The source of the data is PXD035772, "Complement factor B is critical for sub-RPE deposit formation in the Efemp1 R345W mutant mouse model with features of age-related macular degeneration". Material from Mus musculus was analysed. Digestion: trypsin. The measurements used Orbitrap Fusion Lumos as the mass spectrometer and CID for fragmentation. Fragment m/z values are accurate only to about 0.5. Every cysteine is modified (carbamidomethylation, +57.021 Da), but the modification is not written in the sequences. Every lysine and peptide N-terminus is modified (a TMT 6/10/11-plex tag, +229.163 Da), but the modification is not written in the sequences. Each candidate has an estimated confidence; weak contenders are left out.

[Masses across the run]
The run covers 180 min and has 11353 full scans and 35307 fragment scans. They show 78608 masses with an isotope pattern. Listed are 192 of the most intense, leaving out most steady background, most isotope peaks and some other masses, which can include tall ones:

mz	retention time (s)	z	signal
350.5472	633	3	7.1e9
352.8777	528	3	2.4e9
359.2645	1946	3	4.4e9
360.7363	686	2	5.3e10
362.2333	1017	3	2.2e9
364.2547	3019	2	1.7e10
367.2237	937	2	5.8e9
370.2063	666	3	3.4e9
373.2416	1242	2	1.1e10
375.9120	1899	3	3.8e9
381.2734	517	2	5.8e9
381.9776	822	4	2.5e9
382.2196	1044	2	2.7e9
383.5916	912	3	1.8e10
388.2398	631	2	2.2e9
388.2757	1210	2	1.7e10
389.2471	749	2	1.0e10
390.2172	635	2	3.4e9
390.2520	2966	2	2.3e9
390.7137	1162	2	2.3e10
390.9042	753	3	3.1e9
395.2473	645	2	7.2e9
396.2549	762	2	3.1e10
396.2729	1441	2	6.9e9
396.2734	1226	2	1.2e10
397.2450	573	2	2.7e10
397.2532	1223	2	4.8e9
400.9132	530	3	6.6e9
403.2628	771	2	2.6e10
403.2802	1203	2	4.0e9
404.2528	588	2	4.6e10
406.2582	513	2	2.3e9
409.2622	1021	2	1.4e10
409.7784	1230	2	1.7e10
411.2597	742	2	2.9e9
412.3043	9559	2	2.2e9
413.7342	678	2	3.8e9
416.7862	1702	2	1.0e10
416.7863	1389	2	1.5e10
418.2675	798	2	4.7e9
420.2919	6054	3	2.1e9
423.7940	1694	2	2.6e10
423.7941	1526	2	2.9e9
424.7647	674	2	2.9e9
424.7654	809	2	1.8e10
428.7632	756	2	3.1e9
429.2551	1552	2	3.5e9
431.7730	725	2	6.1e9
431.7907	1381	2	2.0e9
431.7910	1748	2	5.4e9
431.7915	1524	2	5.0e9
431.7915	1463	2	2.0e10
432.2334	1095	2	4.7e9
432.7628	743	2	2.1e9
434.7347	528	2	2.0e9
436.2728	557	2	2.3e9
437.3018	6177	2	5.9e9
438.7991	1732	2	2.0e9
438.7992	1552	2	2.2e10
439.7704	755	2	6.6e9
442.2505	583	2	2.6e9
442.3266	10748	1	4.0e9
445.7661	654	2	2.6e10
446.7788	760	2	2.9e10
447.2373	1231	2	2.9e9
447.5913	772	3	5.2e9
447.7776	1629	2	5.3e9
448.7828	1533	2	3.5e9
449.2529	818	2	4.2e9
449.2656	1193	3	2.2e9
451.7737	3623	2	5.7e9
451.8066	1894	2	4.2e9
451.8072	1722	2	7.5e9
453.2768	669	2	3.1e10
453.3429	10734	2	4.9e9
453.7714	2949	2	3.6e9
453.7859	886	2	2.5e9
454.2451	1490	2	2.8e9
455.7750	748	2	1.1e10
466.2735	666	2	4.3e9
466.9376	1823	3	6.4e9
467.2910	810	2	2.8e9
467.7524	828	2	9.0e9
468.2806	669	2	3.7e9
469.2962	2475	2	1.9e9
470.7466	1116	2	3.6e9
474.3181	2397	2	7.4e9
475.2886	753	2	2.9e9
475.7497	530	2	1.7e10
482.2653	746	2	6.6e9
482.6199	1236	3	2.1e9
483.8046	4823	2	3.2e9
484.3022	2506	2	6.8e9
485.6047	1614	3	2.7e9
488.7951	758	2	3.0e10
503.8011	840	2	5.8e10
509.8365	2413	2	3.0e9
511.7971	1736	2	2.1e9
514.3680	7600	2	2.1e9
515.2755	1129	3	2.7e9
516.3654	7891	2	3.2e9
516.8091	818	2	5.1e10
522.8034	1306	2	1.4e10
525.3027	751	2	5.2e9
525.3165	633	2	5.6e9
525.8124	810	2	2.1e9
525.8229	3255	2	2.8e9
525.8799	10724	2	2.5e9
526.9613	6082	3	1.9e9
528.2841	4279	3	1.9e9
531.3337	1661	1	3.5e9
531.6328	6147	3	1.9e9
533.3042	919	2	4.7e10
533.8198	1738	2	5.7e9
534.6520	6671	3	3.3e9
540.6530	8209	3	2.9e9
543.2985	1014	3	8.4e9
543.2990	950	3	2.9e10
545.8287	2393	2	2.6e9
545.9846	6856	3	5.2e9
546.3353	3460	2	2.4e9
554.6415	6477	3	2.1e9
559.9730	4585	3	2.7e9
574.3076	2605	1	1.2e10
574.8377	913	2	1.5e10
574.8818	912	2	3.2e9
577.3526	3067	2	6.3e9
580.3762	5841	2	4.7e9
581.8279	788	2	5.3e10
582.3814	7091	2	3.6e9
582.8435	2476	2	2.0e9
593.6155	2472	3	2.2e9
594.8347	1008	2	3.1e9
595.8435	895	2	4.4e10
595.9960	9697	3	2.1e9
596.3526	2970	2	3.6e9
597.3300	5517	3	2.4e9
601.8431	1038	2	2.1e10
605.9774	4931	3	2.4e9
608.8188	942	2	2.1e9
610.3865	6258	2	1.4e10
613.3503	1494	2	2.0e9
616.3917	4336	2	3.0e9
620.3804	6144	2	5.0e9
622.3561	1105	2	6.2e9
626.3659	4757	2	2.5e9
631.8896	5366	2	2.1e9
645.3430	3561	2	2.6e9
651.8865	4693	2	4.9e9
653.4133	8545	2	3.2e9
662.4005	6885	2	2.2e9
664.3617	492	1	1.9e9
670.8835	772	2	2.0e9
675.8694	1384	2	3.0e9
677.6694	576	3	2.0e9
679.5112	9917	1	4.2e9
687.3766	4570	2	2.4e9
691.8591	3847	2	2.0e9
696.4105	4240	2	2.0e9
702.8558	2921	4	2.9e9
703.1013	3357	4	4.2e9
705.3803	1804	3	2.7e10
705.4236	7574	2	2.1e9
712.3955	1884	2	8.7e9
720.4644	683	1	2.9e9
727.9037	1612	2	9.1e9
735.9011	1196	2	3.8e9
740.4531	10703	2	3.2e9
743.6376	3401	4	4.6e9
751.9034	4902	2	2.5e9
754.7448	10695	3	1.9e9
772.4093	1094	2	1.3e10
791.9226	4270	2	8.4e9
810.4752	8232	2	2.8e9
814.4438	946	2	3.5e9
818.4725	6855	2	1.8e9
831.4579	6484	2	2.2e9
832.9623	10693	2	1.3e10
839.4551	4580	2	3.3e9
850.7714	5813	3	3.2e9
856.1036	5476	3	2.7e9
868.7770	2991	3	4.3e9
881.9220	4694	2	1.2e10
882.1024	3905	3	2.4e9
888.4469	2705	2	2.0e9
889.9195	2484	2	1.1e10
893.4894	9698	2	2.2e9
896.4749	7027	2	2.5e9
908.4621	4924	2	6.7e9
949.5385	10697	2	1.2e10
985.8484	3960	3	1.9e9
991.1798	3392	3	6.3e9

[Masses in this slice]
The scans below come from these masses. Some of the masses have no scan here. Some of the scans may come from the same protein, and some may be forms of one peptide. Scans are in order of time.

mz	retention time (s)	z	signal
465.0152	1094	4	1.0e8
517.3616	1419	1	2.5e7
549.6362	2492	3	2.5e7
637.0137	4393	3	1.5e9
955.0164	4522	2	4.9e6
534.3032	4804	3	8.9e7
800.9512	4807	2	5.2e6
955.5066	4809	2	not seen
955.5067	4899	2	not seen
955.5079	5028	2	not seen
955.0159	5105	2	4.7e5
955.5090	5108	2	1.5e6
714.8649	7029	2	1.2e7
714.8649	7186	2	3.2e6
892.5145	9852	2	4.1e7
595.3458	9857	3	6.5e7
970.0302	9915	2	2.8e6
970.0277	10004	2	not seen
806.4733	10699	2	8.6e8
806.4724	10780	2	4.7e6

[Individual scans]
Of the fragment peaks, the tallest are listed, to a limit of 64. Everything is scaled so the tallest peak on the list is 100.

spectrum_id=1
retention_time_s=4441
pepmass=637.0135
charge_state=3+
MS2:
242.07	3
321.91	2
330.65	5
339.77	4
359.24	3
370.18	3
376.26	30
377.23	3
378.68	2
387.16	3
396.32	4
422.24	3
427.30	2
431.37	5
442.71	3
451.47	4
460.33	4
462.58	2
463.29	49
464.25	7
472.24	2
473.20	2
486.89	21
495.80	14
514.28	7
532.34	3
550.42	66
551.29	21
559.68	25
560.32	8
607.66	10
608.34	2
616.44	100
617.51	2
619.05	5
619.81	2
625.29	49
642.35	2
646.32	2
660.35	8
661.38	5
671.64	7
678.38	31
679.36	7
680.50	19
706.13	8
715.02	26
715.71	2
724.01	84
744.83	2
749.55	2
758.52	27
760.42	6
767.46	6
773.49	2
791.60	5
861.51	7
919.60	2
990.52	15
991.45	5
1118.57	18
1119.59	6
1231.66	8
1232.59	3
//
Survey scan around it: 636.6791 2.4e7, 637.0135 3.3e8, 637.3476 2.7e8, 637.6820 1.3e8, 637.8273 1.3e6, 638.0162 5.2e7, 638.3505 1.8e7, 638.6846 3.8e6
Labelled peaks:
339.77	y4 2+
376.26	y1
377.23	y1 isotope
396.32	y5 2+
422.24	b6-H2O 2+
431.37	b6 2+
460.33	y6 2+
463.29	y2
464.25	y2 isotope
472.24	b2
486.89	b7-H2O 2+
495.80	b7 2+
532.34	y3-H2O
550.42	y3
551.29	y3 isotope
559.68	b8 2+
607.66	b9-H2O 2+
616.44	b9 2+
646.32	b4
660.35	y4-H2O
678.38	y4
679.36	y4 isotope
680.50	b10 2+
715.02	b11-H2O 2+
724.01	b11 2+
758.52	b12-H2O 2+
760.42	b5
791.60	y5
861.51	b6
919.60	y6
990.52	b7
991.45	b7 isotope
1118.57	b8
1119.59	b8 isotope
1231.66	b9
1232.59	b9 isotope
Plausible peptides:
1) EISSNTEQLQSSK | firm, 99%

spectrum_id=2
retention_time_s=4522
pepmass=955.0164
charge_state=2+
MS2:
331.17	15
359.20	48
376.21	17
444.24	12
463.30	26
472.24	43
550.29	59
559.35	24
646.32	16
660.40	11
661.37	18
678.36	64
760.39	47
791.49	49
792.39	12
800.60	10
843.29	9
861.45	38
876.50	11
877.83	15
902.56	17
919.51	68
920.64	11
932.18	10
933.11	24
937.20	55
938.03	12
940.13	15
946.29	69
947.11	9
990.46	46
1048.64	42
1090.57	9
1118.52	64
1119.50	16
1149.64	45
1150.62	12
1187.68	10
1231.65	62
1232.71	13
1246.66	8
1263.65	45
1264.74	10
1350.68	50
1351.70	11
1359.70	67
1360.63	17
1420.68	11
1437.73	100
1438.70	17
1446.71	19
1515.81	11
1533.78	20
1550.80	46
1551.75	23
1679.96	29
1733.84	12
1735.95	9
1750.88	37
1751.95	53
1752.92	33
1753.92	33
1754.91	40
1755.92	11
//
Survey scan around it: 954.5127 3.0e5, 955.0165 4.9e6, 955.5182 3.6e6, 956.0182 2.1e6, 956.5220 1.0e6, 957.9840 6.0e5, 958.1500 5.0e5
The same neutral mass as scan 1, at another charge. Recurring here: scan 1's b8, b9, y1, y2, y3, y4, y5 and y6.
Labelled peaks:
331.17	a1
359.20	b1
376.21	y1
444.24	a2
463.30	y2
472.24	b2
550.29	y3
559.35	b3
646.32	b4
660.40	y4-H2O
661.37	y4-NH3
678.36	y4
760.39	b5
791.49	y5
792.39	y5 isotope
861.45	b6
902.56	y6-NH3
919.51	y6
920.64	y6 isotope
946.29	parent-H2O 2+
990.46	b7
1048.64	y7
1090.57	a8
1118.52	b8
1119.50	b8 isotope
1149.64	y8
1150.62	y8 isotope
1231.65	b9
1232.71	b9 isotope
1246.66	y9-NH3
1263.65	y9
1264.74	y9 isotope
1350.68	y10
1351.70	y10 isotope
1359.70	b10
1360.63	b10 isotope
1420.68	y11-NH3
1437.73	y11
1438.70	y11 isotope
1446.71	b11
1515.81	b12-H2O
1533.78	b12
1550.80	y12
1551.75	y12 isotope
Plausible peptides:
1) EISSNTEQLQSSK | firm, 99%

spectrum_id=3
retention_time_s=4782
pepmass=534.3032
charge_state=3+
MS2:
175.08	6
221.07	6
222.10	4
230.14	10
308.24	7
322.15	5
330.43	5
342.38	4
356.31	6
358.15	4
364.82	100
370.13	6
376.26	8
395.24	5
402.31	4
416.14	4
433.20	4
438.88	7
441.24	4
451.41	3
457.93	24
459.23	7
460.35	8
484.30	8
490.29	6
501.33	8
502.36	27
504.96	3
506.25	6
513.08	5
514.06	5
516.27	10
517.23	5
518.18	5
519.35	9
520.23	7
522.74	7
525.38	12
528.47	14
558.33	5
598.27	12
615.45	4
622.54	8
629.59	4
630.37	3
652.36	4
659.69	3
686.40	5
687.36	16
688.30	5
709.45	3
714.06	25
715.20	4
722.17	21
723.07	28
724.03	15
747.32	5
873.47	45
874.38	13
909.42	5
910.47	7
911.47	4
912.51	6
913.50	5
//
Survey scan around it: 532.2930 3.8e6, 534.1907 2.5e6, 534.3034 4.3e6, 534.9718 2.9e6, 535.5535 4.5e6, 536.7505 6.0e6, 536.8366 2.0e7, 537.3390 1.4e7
Labelled peaks:
175.08	y1
230.14	b2 2+
358.15	b1
364.82	y6 2+
441.24	b2-H2O
457.93	y8 2+
459.23	b2
484.30	y4-NH3
501.33	y4
528.47	parent-H2O 3+
558.33	b3
598.27	y5-NH3
615.45	y5
622.54	y11 2+
687.36	b4
688.30	b4 isotope
714.06	b11 2+
873.47	b6
874.38	b6 isotope
Plausible peptides:
1) QTVEADINGLRR | firm, 99%

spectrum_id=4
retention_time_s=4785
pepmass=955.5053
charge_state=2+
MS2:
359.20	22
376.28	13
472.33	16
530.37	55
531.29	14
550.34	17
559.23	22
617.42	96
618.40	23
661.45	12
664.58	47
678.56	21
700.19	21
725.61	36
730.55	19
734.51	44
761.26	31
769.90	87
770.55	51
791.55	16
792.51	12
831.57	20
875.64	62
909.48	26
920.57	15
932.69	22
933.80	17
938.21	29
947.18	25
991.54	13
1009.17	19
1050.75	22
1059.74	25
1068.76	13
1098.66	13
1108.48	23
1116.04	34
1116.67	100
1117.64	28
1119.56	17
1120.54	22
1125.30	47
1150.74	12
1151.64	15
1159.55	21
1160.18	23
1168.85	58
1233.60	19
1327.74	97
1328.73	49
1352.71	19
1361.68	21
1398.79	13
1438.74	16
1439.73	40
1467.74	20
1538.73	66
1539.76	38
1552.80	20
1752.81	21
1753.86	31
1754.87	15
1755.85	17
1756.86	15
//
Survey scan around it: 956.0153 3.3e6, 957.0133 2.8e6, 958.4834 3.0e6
Labelled peaks:
359.20	b1
376.28	y1
472.33	b2
550.34	y3
559.23	b3
661.45	y4-NH3
678.56	y4
791.55	y5
920.57	y6
1119.56	b8
1150.74	y8
1438.74	y11
Plausible peptides:
1) EISSNTEQ[Deamidated]LQSSK | tentative, 40%
2) EISSN[Deamidated]TEQLQSSK | tentative, 40%
Localization is not certain.

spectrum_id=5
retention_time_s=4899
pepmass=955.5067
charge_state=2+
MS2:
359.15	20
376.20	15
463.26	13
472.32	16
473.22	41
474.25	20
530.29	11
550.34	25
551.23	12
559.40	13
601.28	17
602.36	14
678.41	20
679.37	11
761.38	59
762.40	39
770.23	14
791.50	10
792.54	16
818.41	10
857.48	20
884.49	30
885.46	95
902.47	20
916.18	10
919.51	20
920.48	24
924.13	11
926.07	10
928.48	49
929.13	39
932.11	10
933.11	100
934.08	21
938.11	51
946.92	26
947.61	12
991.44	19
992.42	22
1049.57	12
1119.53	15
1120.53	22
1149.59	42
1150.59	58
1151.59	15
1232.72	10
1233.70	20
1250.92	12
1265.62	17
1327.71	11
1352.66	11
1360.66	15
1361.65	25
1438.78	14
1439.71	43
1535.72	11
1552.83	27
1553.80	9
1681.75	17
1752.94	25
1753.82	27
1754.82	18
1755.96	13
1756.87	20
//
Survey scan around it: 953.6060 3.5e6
Against scan 1, the neutral mass is about 0.98 Da heavier. The peaks in common include scan 1's b2, y1, y2, y3, y4, y5 and y6.
Labelled peaks:
359.15	b1
376.20	y1
463.26	y2
472.32	b2
550.34	y3
551.23	y3 isotope
559.40	b3
678.41	y4
679.37	y4 isotope
761.38	b5
791.50	y5
902.47	y6-NH3
919.51	y6
991.44	b7
1119.53	b8
1149.59	y8
1232.72	b9
1360.66	b10
1438.78	y11
Plausible peptides:
1) EISSN[Deamidated]TEQLQSSK | firm, 98%

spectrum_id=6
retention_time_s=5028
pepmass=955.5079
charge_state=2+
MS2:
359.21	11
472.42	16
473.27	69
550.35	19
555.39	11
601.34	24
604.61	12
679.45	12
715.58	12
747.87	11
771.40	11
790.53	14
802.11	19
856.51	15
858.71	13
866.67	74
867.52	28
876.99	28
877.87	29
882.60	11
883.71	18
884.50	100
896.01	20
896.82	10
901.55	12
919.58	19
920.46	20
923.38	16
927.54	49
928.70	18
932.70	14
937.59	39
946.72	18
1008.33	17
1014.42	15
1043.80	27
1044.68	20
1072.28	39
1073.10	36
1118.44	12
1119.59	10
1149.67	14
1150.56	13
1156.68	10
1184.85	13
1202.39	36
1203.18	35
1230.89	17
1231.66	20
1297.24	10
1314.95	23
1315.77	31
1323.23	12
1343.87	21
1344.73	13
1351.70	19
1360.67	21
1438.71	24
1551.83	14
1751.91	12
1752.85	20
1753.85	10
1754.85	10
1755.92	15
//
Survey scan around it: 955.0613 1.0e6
Same precursor as scan 5, but 2 min later. A modification may sit on another residue here, which would move the fragments between the two sites. Recurring here: that scan's b1, b2, b10, y3 and y11.
Labelled peaks:
359.21	b1
472.42	b2
550.35	y3
679.45	y4
920.46	y6
946.72	parent-H2O 2+
1118.44	b8
1119.59	b8 isotope
1231.66	b9
1351.70	y10
1360.67	b10
1438.71	y11
1551.83	y12
Plausible peptides:
1) EISSNTEQLQ[Deamidated]SSK | fair, 80%

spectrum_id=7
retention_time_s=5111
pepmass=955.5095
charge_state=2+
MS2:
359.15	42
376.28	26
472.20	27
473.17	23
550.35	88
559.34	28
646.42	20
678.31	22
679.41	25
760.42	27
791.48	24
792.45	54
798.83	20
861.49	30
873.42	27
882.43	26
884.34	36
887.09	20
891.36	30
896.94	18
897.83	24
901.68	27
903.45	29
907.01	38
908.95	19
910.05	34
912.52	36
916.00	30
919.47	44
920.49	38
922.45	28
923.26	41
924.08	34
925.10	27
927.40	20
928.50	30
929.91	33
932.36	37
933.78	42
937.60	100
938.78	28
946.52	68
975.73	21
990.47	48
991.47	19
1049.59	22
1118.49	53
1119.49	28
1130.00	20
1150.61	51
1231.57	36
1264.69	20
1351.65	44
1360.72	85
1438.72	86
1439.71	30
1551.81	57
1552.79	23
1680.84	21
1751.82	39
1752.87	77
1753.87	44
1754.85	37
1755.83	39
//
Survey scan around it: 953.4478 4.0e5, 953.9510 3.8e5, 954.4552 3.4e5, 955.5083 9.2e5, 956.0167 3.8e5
Same precursor as scan 5, but 4 min later. A modification may sit on another residue here, which would move the fragments between the two sites. Shared peaks include scan 5's b1, b2, b3, b10, y1, y3 and y11.
Labelled peaks:
359.15	b1
376.28	y1
472.20	b2
550.35	y3
559.34	b3
646.42	b4
679.41	y4
760.42	b5
792.45	y5
861.49	b6
903.45	y6-NH3
920.49	y6
946.52	parent-H2O 2+
990.47	b7
991.47	b7 isotope
1049.59	y7
1118.49	b8
1119.49	b8 isotope
1150.61	y8
1231.57	b9
1264.69	y9
1351.65	y10
1360.72	b10
1438.72	y11
1439.71	y11 isotope
1551.81	y12
1552.79	y12 isotope
Plausible peptides:
1) EISSNTEQLQ[Deamidated]SSK | firm, 98%

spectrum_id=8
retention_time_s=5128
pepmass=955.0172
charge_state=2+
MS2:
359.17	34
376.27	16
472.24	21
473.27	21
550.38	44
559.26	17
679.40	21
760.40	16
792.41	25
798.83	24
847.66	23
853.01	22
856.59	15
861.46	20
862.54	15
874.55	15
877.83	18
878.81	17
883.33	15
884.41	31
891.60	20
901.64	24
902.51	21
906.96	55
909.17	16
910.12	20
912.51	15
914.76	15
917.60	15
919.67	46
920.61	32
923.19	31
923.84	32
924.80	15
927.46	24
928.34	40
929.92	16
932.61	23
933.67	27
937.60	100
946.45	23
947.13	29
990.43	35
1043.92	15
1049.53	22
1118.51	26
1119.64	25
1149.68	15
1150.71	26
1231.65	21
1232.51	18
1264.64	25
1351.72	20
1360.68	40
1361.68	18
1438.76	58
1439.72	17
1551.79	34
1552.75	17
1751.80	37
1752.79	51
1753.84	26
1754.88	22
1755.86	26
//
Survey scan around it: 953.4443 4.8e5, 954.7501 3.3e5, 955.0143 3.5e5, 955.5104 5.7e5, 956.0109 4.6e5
The same neutral mass as scan 1, in a different charge state, but 11 min later. The peaks in common include scan 1's b5, b6, b7, b8, b9, y1, y3 and y6.
Labelled peaks:
359.17	b1
376.27	y1
472.24	b2
550.38	y3
559.26	b3
760.40	b5
861.46	b6
919.67	y6
920.61	y6 isotope
990.43	b7
1118.51	b8
1149.68	y8
1231.65	b9
1232.51	b9 isotope
Plausible peptides:
1) EISSNTEQLQSSK | firm, 99%

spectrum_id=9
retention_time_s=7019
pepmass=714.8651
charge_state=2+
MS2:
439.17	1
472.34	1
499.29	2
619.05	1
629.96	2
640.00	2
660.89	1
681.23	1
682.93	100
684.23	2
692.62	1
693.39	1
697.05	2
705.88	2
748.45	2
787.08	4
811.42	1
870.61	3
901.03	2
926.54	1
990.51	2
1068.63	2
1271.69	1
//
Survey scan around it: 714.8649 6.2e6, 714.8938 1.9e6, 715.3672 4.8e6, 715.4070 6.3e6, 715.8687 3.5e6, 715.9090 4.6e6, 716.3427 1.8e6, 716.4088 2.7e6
Labelled peaks:
439.17	y3
705.88	parent-H2O 2+
748.45	b4
990.51	b6
1068.63	y8-H2O
Plausible peptides:
1) LEM[Oxidation]EIETYR | good, 90%

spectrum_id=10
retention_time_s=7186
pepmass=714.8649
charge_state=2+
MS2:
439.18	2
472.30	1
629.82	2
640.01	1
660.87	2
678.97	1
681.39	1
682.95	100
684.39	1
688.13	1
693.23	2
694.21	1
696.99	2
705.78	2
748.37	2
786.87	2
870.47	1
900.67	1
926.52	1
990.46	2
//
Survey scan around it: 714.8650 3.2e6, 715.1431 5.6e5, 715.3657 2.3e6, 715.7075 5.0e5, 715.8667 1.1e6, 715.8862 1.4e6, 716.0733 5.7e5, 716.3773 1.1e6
The same precursor as scan 9, but 3 min later. The peaks in common include scan 9's b4, b6 and y3.
Labelled peaks:
439.18	y3
705.78	parent-H2O 2+
748.37	b4
990.46	b6
Plausible peptides:
1) LEM[Oxidation]EIETYR | good, 90%

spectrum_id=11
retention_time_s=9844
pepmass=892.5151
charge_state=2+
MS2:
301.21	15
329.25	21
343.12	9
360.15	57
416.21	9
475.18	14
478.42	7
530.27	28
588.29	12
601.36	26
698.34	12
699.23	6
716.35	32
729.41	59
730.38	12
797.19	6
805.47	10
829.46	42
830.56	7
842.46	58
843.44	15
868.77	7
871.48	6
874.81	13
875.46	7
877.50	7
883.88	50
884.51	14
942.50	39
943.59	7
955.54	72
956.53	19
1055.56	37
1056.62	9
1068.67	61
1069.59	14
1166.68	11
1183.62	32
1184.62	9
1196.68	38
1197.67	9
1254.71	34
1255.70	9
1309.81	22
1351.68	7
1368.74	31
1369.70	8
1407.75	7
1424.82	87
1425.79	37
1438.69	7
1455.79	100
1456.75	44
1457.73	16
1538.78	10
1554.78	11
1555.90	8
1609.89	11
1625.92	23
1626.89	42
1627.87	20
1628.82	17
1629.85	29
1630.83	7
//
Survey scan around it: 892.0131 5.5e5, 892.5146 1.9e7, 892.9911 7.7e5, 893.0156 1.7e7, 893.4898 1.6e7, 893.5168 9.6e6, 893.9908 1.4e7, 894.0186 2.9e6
Labelled peaks:
301.21	a1
329.25	b1
343.12	y3-NH3
360.15	y3
416.21	b2
475.18	y4
530.27	b3
588.29	y5
601.36	b4
698.34	y6-H2O
716.35	y6
729.41	b5
730.38	b5 isotope
829.46	y7
830.56	y7 isotope
842.46	b6
843.44	b6 isotope
883.88	parent-H2O 2+
942.50	y8
943.59	y8 isotope
955.54	b7
956.53	b7 isotope
1055.56	y9
1056.62	y9 isotope
1068.67	b8
1069.59	b8 isotope
1166.68	y10-NH3
1183.62	y10
1184.62	y10 isotope
1196.68	b9
1197.67	b9 isotope
1254.71	y11
1255.70	y11 isotope
1309.81	b10
1351.68	y12-NH3
1368.74	y12
1369.70	y12 isotope
1407.75	b11-NH3
1424.82	b11
1425.79	b11 isotope
1438.69	y13-NH3
1455.79	y13
1456.75	y13 isotope
1538.78	b12
1609.89	b13
Plausible peptides:
1) VSNAQLLLQIDNAR | firm, 99%

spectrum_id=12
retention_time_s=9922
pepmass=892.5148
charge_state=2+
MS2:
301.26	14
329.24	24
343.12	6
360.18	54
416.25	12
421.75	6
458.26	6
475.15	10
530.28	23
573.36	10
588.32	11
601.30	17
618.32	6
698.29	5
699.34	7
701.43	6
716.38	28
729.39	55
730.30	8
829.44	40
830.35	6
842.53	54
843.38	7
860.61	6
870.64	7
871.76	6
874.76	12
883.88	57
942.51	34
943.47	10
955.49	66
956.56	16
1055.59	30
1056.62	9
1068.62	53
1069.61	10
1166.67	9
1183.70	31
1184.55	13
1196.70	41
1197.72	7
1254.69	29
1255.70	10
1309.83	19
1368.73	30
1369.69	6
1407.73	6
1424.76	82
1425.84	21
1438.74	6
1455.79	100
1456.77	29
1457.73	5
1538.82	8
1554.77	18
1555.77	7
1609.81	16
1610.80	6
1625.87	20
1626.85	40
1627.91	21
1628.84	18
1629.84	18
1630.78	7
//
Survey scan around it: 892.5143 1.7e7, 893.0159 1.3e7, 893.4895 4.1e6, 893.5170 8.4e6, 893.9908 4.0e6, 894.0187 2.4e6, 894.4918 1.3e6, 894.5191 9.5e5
The same precursor as scan 11. Shared peaks include that scan's y6, y7, y8, y9, y10, y11, y12 and y13.
Labelled peaks:
301.26	a1
329.24	b1
343.12	y3-NH3
360.18	y3
416.25	b2
458.26	y4-NH3
475.15	y4
530.28	b3
573.36	a4
588.32	y5
601.30	b4
698.29	y6-H2O
699.34	y6-NH3
701.43	a5
716.38	y6
729.39	b5
730.30	b5 isotope
829.44	y7
830.35	y7 isotope
842.53	b6
843.38	b6 isotope
883.88	parent-H2O 2+
942.51	y8
943.47	y8 isotope
955.49	b7
956.56	b7 isotope
1055.59	y9
1056.62	y9 isotope
1068.62	b8
1069.61	b8 isotope
1166.67	y10-NH3
1183.70	y10
1184.55	y10 isotope
1196.70	b9
1197.72	b9 isotope
1254.69	y11
1255.70	y11 isotope
1309.83	b10
1368.73	y12
1369.69	y12 isotope
1407.73	b11-NH3
1424.76	b11
1425.84	b11 isotope
1438.74	y13-NH3
1455.79	y13
1456.77	y13 isotope
1538.82	b12
1609.81	b13
1610.80	b13 isotope
Plausible peptides:
1) VSNAQLLLQIDNAR | firm, 99%

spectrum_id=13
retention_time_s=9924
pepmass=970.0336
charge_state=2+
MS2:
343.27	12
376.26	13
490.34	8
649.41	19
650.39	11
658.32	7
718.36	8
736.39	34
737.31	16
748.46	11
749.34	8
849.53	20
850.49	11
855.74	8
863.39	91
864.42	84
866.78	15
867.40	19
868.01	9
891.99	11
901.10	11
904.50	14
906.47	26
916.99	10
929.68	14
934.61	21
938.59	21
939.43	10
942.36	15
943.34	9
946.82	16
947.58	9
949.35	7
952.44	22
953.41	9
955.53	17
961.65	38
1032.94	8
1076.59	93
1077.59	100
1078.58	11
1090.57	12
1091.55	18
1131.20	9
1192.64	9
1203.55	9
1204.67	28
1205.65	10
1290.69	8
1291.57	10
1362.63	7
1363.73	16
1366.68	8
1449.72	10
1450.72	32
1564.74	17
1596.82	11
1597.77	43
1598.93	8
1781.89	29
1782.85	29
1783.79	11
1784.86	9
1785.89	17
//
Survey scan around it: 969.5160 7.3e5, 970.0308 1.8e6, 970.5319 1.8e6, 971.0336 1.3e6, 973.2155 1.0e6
Labelled peaks:
343.27	b1
376.26	y1
490.34	b2
649.41	y4
650.39	y4 isotope
718.36	y5-H2O
736.39	y5
737.31	y5 isotope
748.46	b5
849.53	y6
850.49	y6 isotope
863.39	b6
949.35	a8
1076.59	y9
1090.57	b9
1203.55	b10
1290.69	b11
1362.63	y12
1449.72	y13
1596.82	y14
Plausible peptides:
1) IFSGNDGGLLSGSEK | firm, 99%

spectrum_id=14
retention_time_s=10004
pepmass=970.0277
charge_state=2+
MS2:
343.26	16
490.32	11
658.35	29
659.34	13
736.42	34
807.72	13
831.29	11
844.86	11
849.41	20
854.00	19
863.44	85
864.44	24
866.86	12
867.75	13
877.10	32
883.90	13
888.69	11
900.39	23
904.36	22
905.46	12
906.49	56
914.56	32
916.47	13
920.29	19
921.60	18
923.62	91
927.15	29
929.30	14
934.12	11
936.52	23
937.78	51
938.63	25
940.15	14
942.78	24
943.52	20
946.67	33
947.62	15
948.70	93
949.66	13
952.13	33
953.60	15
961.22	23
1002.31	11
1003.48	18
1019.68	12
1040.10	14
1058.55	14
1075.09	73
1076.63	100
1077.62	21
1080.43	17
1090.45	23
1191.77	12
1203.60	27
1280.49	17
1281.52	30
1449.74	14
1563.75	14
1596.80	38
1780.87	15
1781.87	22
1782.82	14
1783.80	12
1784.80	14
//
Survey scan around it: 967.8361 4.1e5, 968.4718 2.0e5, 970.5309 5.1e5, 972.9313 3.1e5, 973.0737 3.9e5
Same precursor as scan 13. The peaks in common include scan 13's b6, b9, b10, y5, y6, y9, y13 and y14.
Labelled peaks:
343.26	b1
490.32	b2
736.42	y5
849.41	y6
863.44	b6
864.44	b6 isotope
961.22	parent-H2O 2+
1019.68	y8
1076.63	y9
1077.62	y9 isotope
1090.45	b9
1191.77	y10
1203.60	b10
1449.74	y13
1563.75	b14
1596.80	y14
Plausible peptides:
1) IFSGNDGGLLSGSEK | firm, 98%

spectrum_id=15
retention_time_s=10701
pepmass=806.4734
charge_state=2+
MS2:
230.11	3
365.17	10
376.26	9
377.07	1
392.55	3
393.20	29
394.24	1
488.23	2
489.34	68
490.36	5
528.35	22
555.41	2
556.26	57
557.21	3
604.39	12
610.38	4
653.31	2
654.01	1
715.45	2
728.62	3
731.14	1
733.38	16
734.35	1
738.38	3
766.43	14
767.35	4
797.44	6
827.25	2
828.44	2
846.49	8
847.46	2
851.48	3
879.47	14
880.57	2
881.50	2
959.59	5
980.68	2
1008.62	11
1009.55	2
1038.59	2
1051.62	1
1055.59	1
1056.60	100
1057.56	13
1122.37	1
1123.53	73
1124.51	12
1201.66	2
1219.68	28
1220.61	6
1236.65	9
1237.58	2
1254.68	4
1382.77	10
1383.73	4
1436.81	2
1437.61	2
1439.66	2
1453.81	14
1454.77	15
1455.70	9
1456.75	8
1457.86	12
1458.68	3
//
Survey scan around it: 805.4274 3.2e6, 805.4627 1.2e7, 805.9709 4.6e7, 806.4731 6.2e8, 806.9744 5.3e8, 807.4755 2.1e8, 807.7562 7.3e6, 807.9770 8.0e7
Labelled peaks:
365.17	a1
376.26	y1
377.07	y1 isotope
393.20	b1
394.24	b1 isotope
489.34	y2
490.36	y2 isotope
528.35	a2
556.26	b2
557.21	b2 isotope
604.39	y3
610.38	y8 2+
653.31	b3
733.38	y4
734.35	y4 isotope
738.38	a4
766.43	b4
767.35	b4 isotope
797.44	parent-H2O 2+
846.49	y5
847.46	y5 isotope
851.48	a5
879.47	b5
880.57	b5 isotope
959.59	y6
1008.62	b6
1009.55	b6 isotope
1038.59	y7-H2O
1056.60	y7
1057.56	y7 isotope
1123.53	b7
1124.51	b7 isotope
1201.66	y8-H2O
1219.68	y8
1220.61	y8 isotope
1236.65	b8
1237.58	b8 isotope
Plausible peptides:
1) YYPLIEDLK | firm, 99%

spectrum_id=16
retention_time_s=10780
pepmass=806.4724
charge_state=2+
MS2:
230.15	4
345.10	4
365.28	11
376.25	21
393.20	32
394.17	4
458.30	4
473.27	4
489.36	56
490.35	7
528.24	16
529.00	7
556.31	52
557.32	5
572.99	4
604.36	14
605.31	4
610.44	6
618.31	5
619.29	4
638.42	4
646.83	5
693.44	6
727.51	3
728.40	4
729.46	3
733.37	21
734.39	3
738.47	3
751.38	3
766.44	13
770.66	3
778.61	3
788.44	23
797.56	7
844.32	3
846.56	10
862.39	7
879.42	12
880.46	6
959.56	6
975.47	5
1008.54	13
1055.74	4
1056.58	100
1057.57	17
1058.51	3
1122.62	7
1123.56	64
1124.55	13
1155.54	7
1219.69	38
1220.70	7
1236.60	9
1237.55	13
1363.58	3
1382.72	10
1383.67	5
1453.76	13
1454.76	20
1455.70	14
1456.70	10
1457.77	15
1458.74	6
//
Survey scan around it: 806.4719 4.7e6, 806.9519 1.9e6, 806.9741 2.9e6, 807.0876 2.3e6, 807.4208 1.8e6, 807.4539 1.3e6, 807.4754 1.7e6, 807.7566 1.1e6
Same precursor as scan 15. The peaks in common include that scan's y2, y3, y4, y5, y6, y7, y8 and y8 2+.
Labelled peaks:
365.28	a1
376.25	y1
393.20	b1
394.17	b1 isotope
489.36	y2
490.35	y2 isotope
528.24	a2
556.31	b2
557.32	b2 isotope
604.36	y3
605.31	y3 isotope
610.44	y8 2+
733.37	y4
734.39	y4 isotope
738.47	a4
766.44	b4
797.56	parent-H2O 2+
846.56	y5
879.42	b5
880.46	b5 isotope
959.56	y6
1008.54	b6
1056.58	y7
1057.57	y7 isotope
1123.56	b7
1124.55	b7 isotope
1219.69	y8
1220.70	y8 isotope
1236.60	b8
Plausible peptides:
1) YYPLIEDLK | firm, 99%

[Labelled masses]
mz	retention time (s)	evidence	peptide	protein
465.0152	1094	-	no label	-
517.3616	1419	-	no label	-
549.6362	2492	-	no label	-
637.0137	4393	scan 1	EISSNTEQLQSSK	Krt12 (or a close relative)
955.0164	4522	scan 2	EISSNTEQLQSSK	Krt12 (or a close relative)
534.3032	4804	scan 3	QTVEADINGLRR	Krt12 (or a close relative)
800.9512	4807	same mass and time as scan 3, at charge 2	QTVEADINGLRR	Krt12 (or a close relative)
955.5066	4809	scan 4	EISSNTEQ[Deamidated]LQSSK (site uncertain)	Krt12 (or a close relative)
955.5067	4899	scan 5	EISSN[Deamidated]TEQLQSSK	Krt12 (or a close relative)
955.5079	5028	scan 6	EISSNTEQLQ[Deamidated]SSK (uncertain)	Krt12 (or a close relative), if the peptide is right
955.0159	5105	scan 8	EISSNTEQLQSSK	Krt12 (or a close relative)
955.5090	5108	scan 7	EISSNTEQLQ[Deamidated]SSK	Krt12 (or a close relative)
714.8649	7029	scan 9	LEM[Oxidation]EIETYR	Krt12 (or a close relative)
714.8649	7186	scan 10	LEM[Oxidation]EIETYR	Krt12 (or a close relative)
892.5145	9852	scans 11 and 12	VSNAQLLLQIDNAR	Krt12 (or a close relative)
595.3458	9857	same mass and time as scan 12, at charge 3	VSNAQLLLQIDNAR	Krt12 (or a close relative)
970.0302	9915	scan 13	IFSGNDGGLLSGSEK	Krt12 (or a close relative)
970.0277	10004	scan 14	IFSGNDGGLLSGSEK	Krt12 (or a close relative)
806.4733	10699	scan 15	YYPLIEDLK	Krt12 (or a close relative)
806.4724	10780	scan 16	YYPLIEDLK	Krt12 (or a close relative)

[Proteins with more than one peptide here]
- Scans 1, 2, 3, 4, 5, 7, 8, 9, 10, 11, 12, 13, 14, 15 and 16: 6 peptides of Keratin, type I cytoskeletal 12 (Krt12, Q64291). These scans cover residues 106-120, 172-180, 188-201, 219-230, 323-335 and 415-423 of its 487 residues. Scan 6 may belong here too.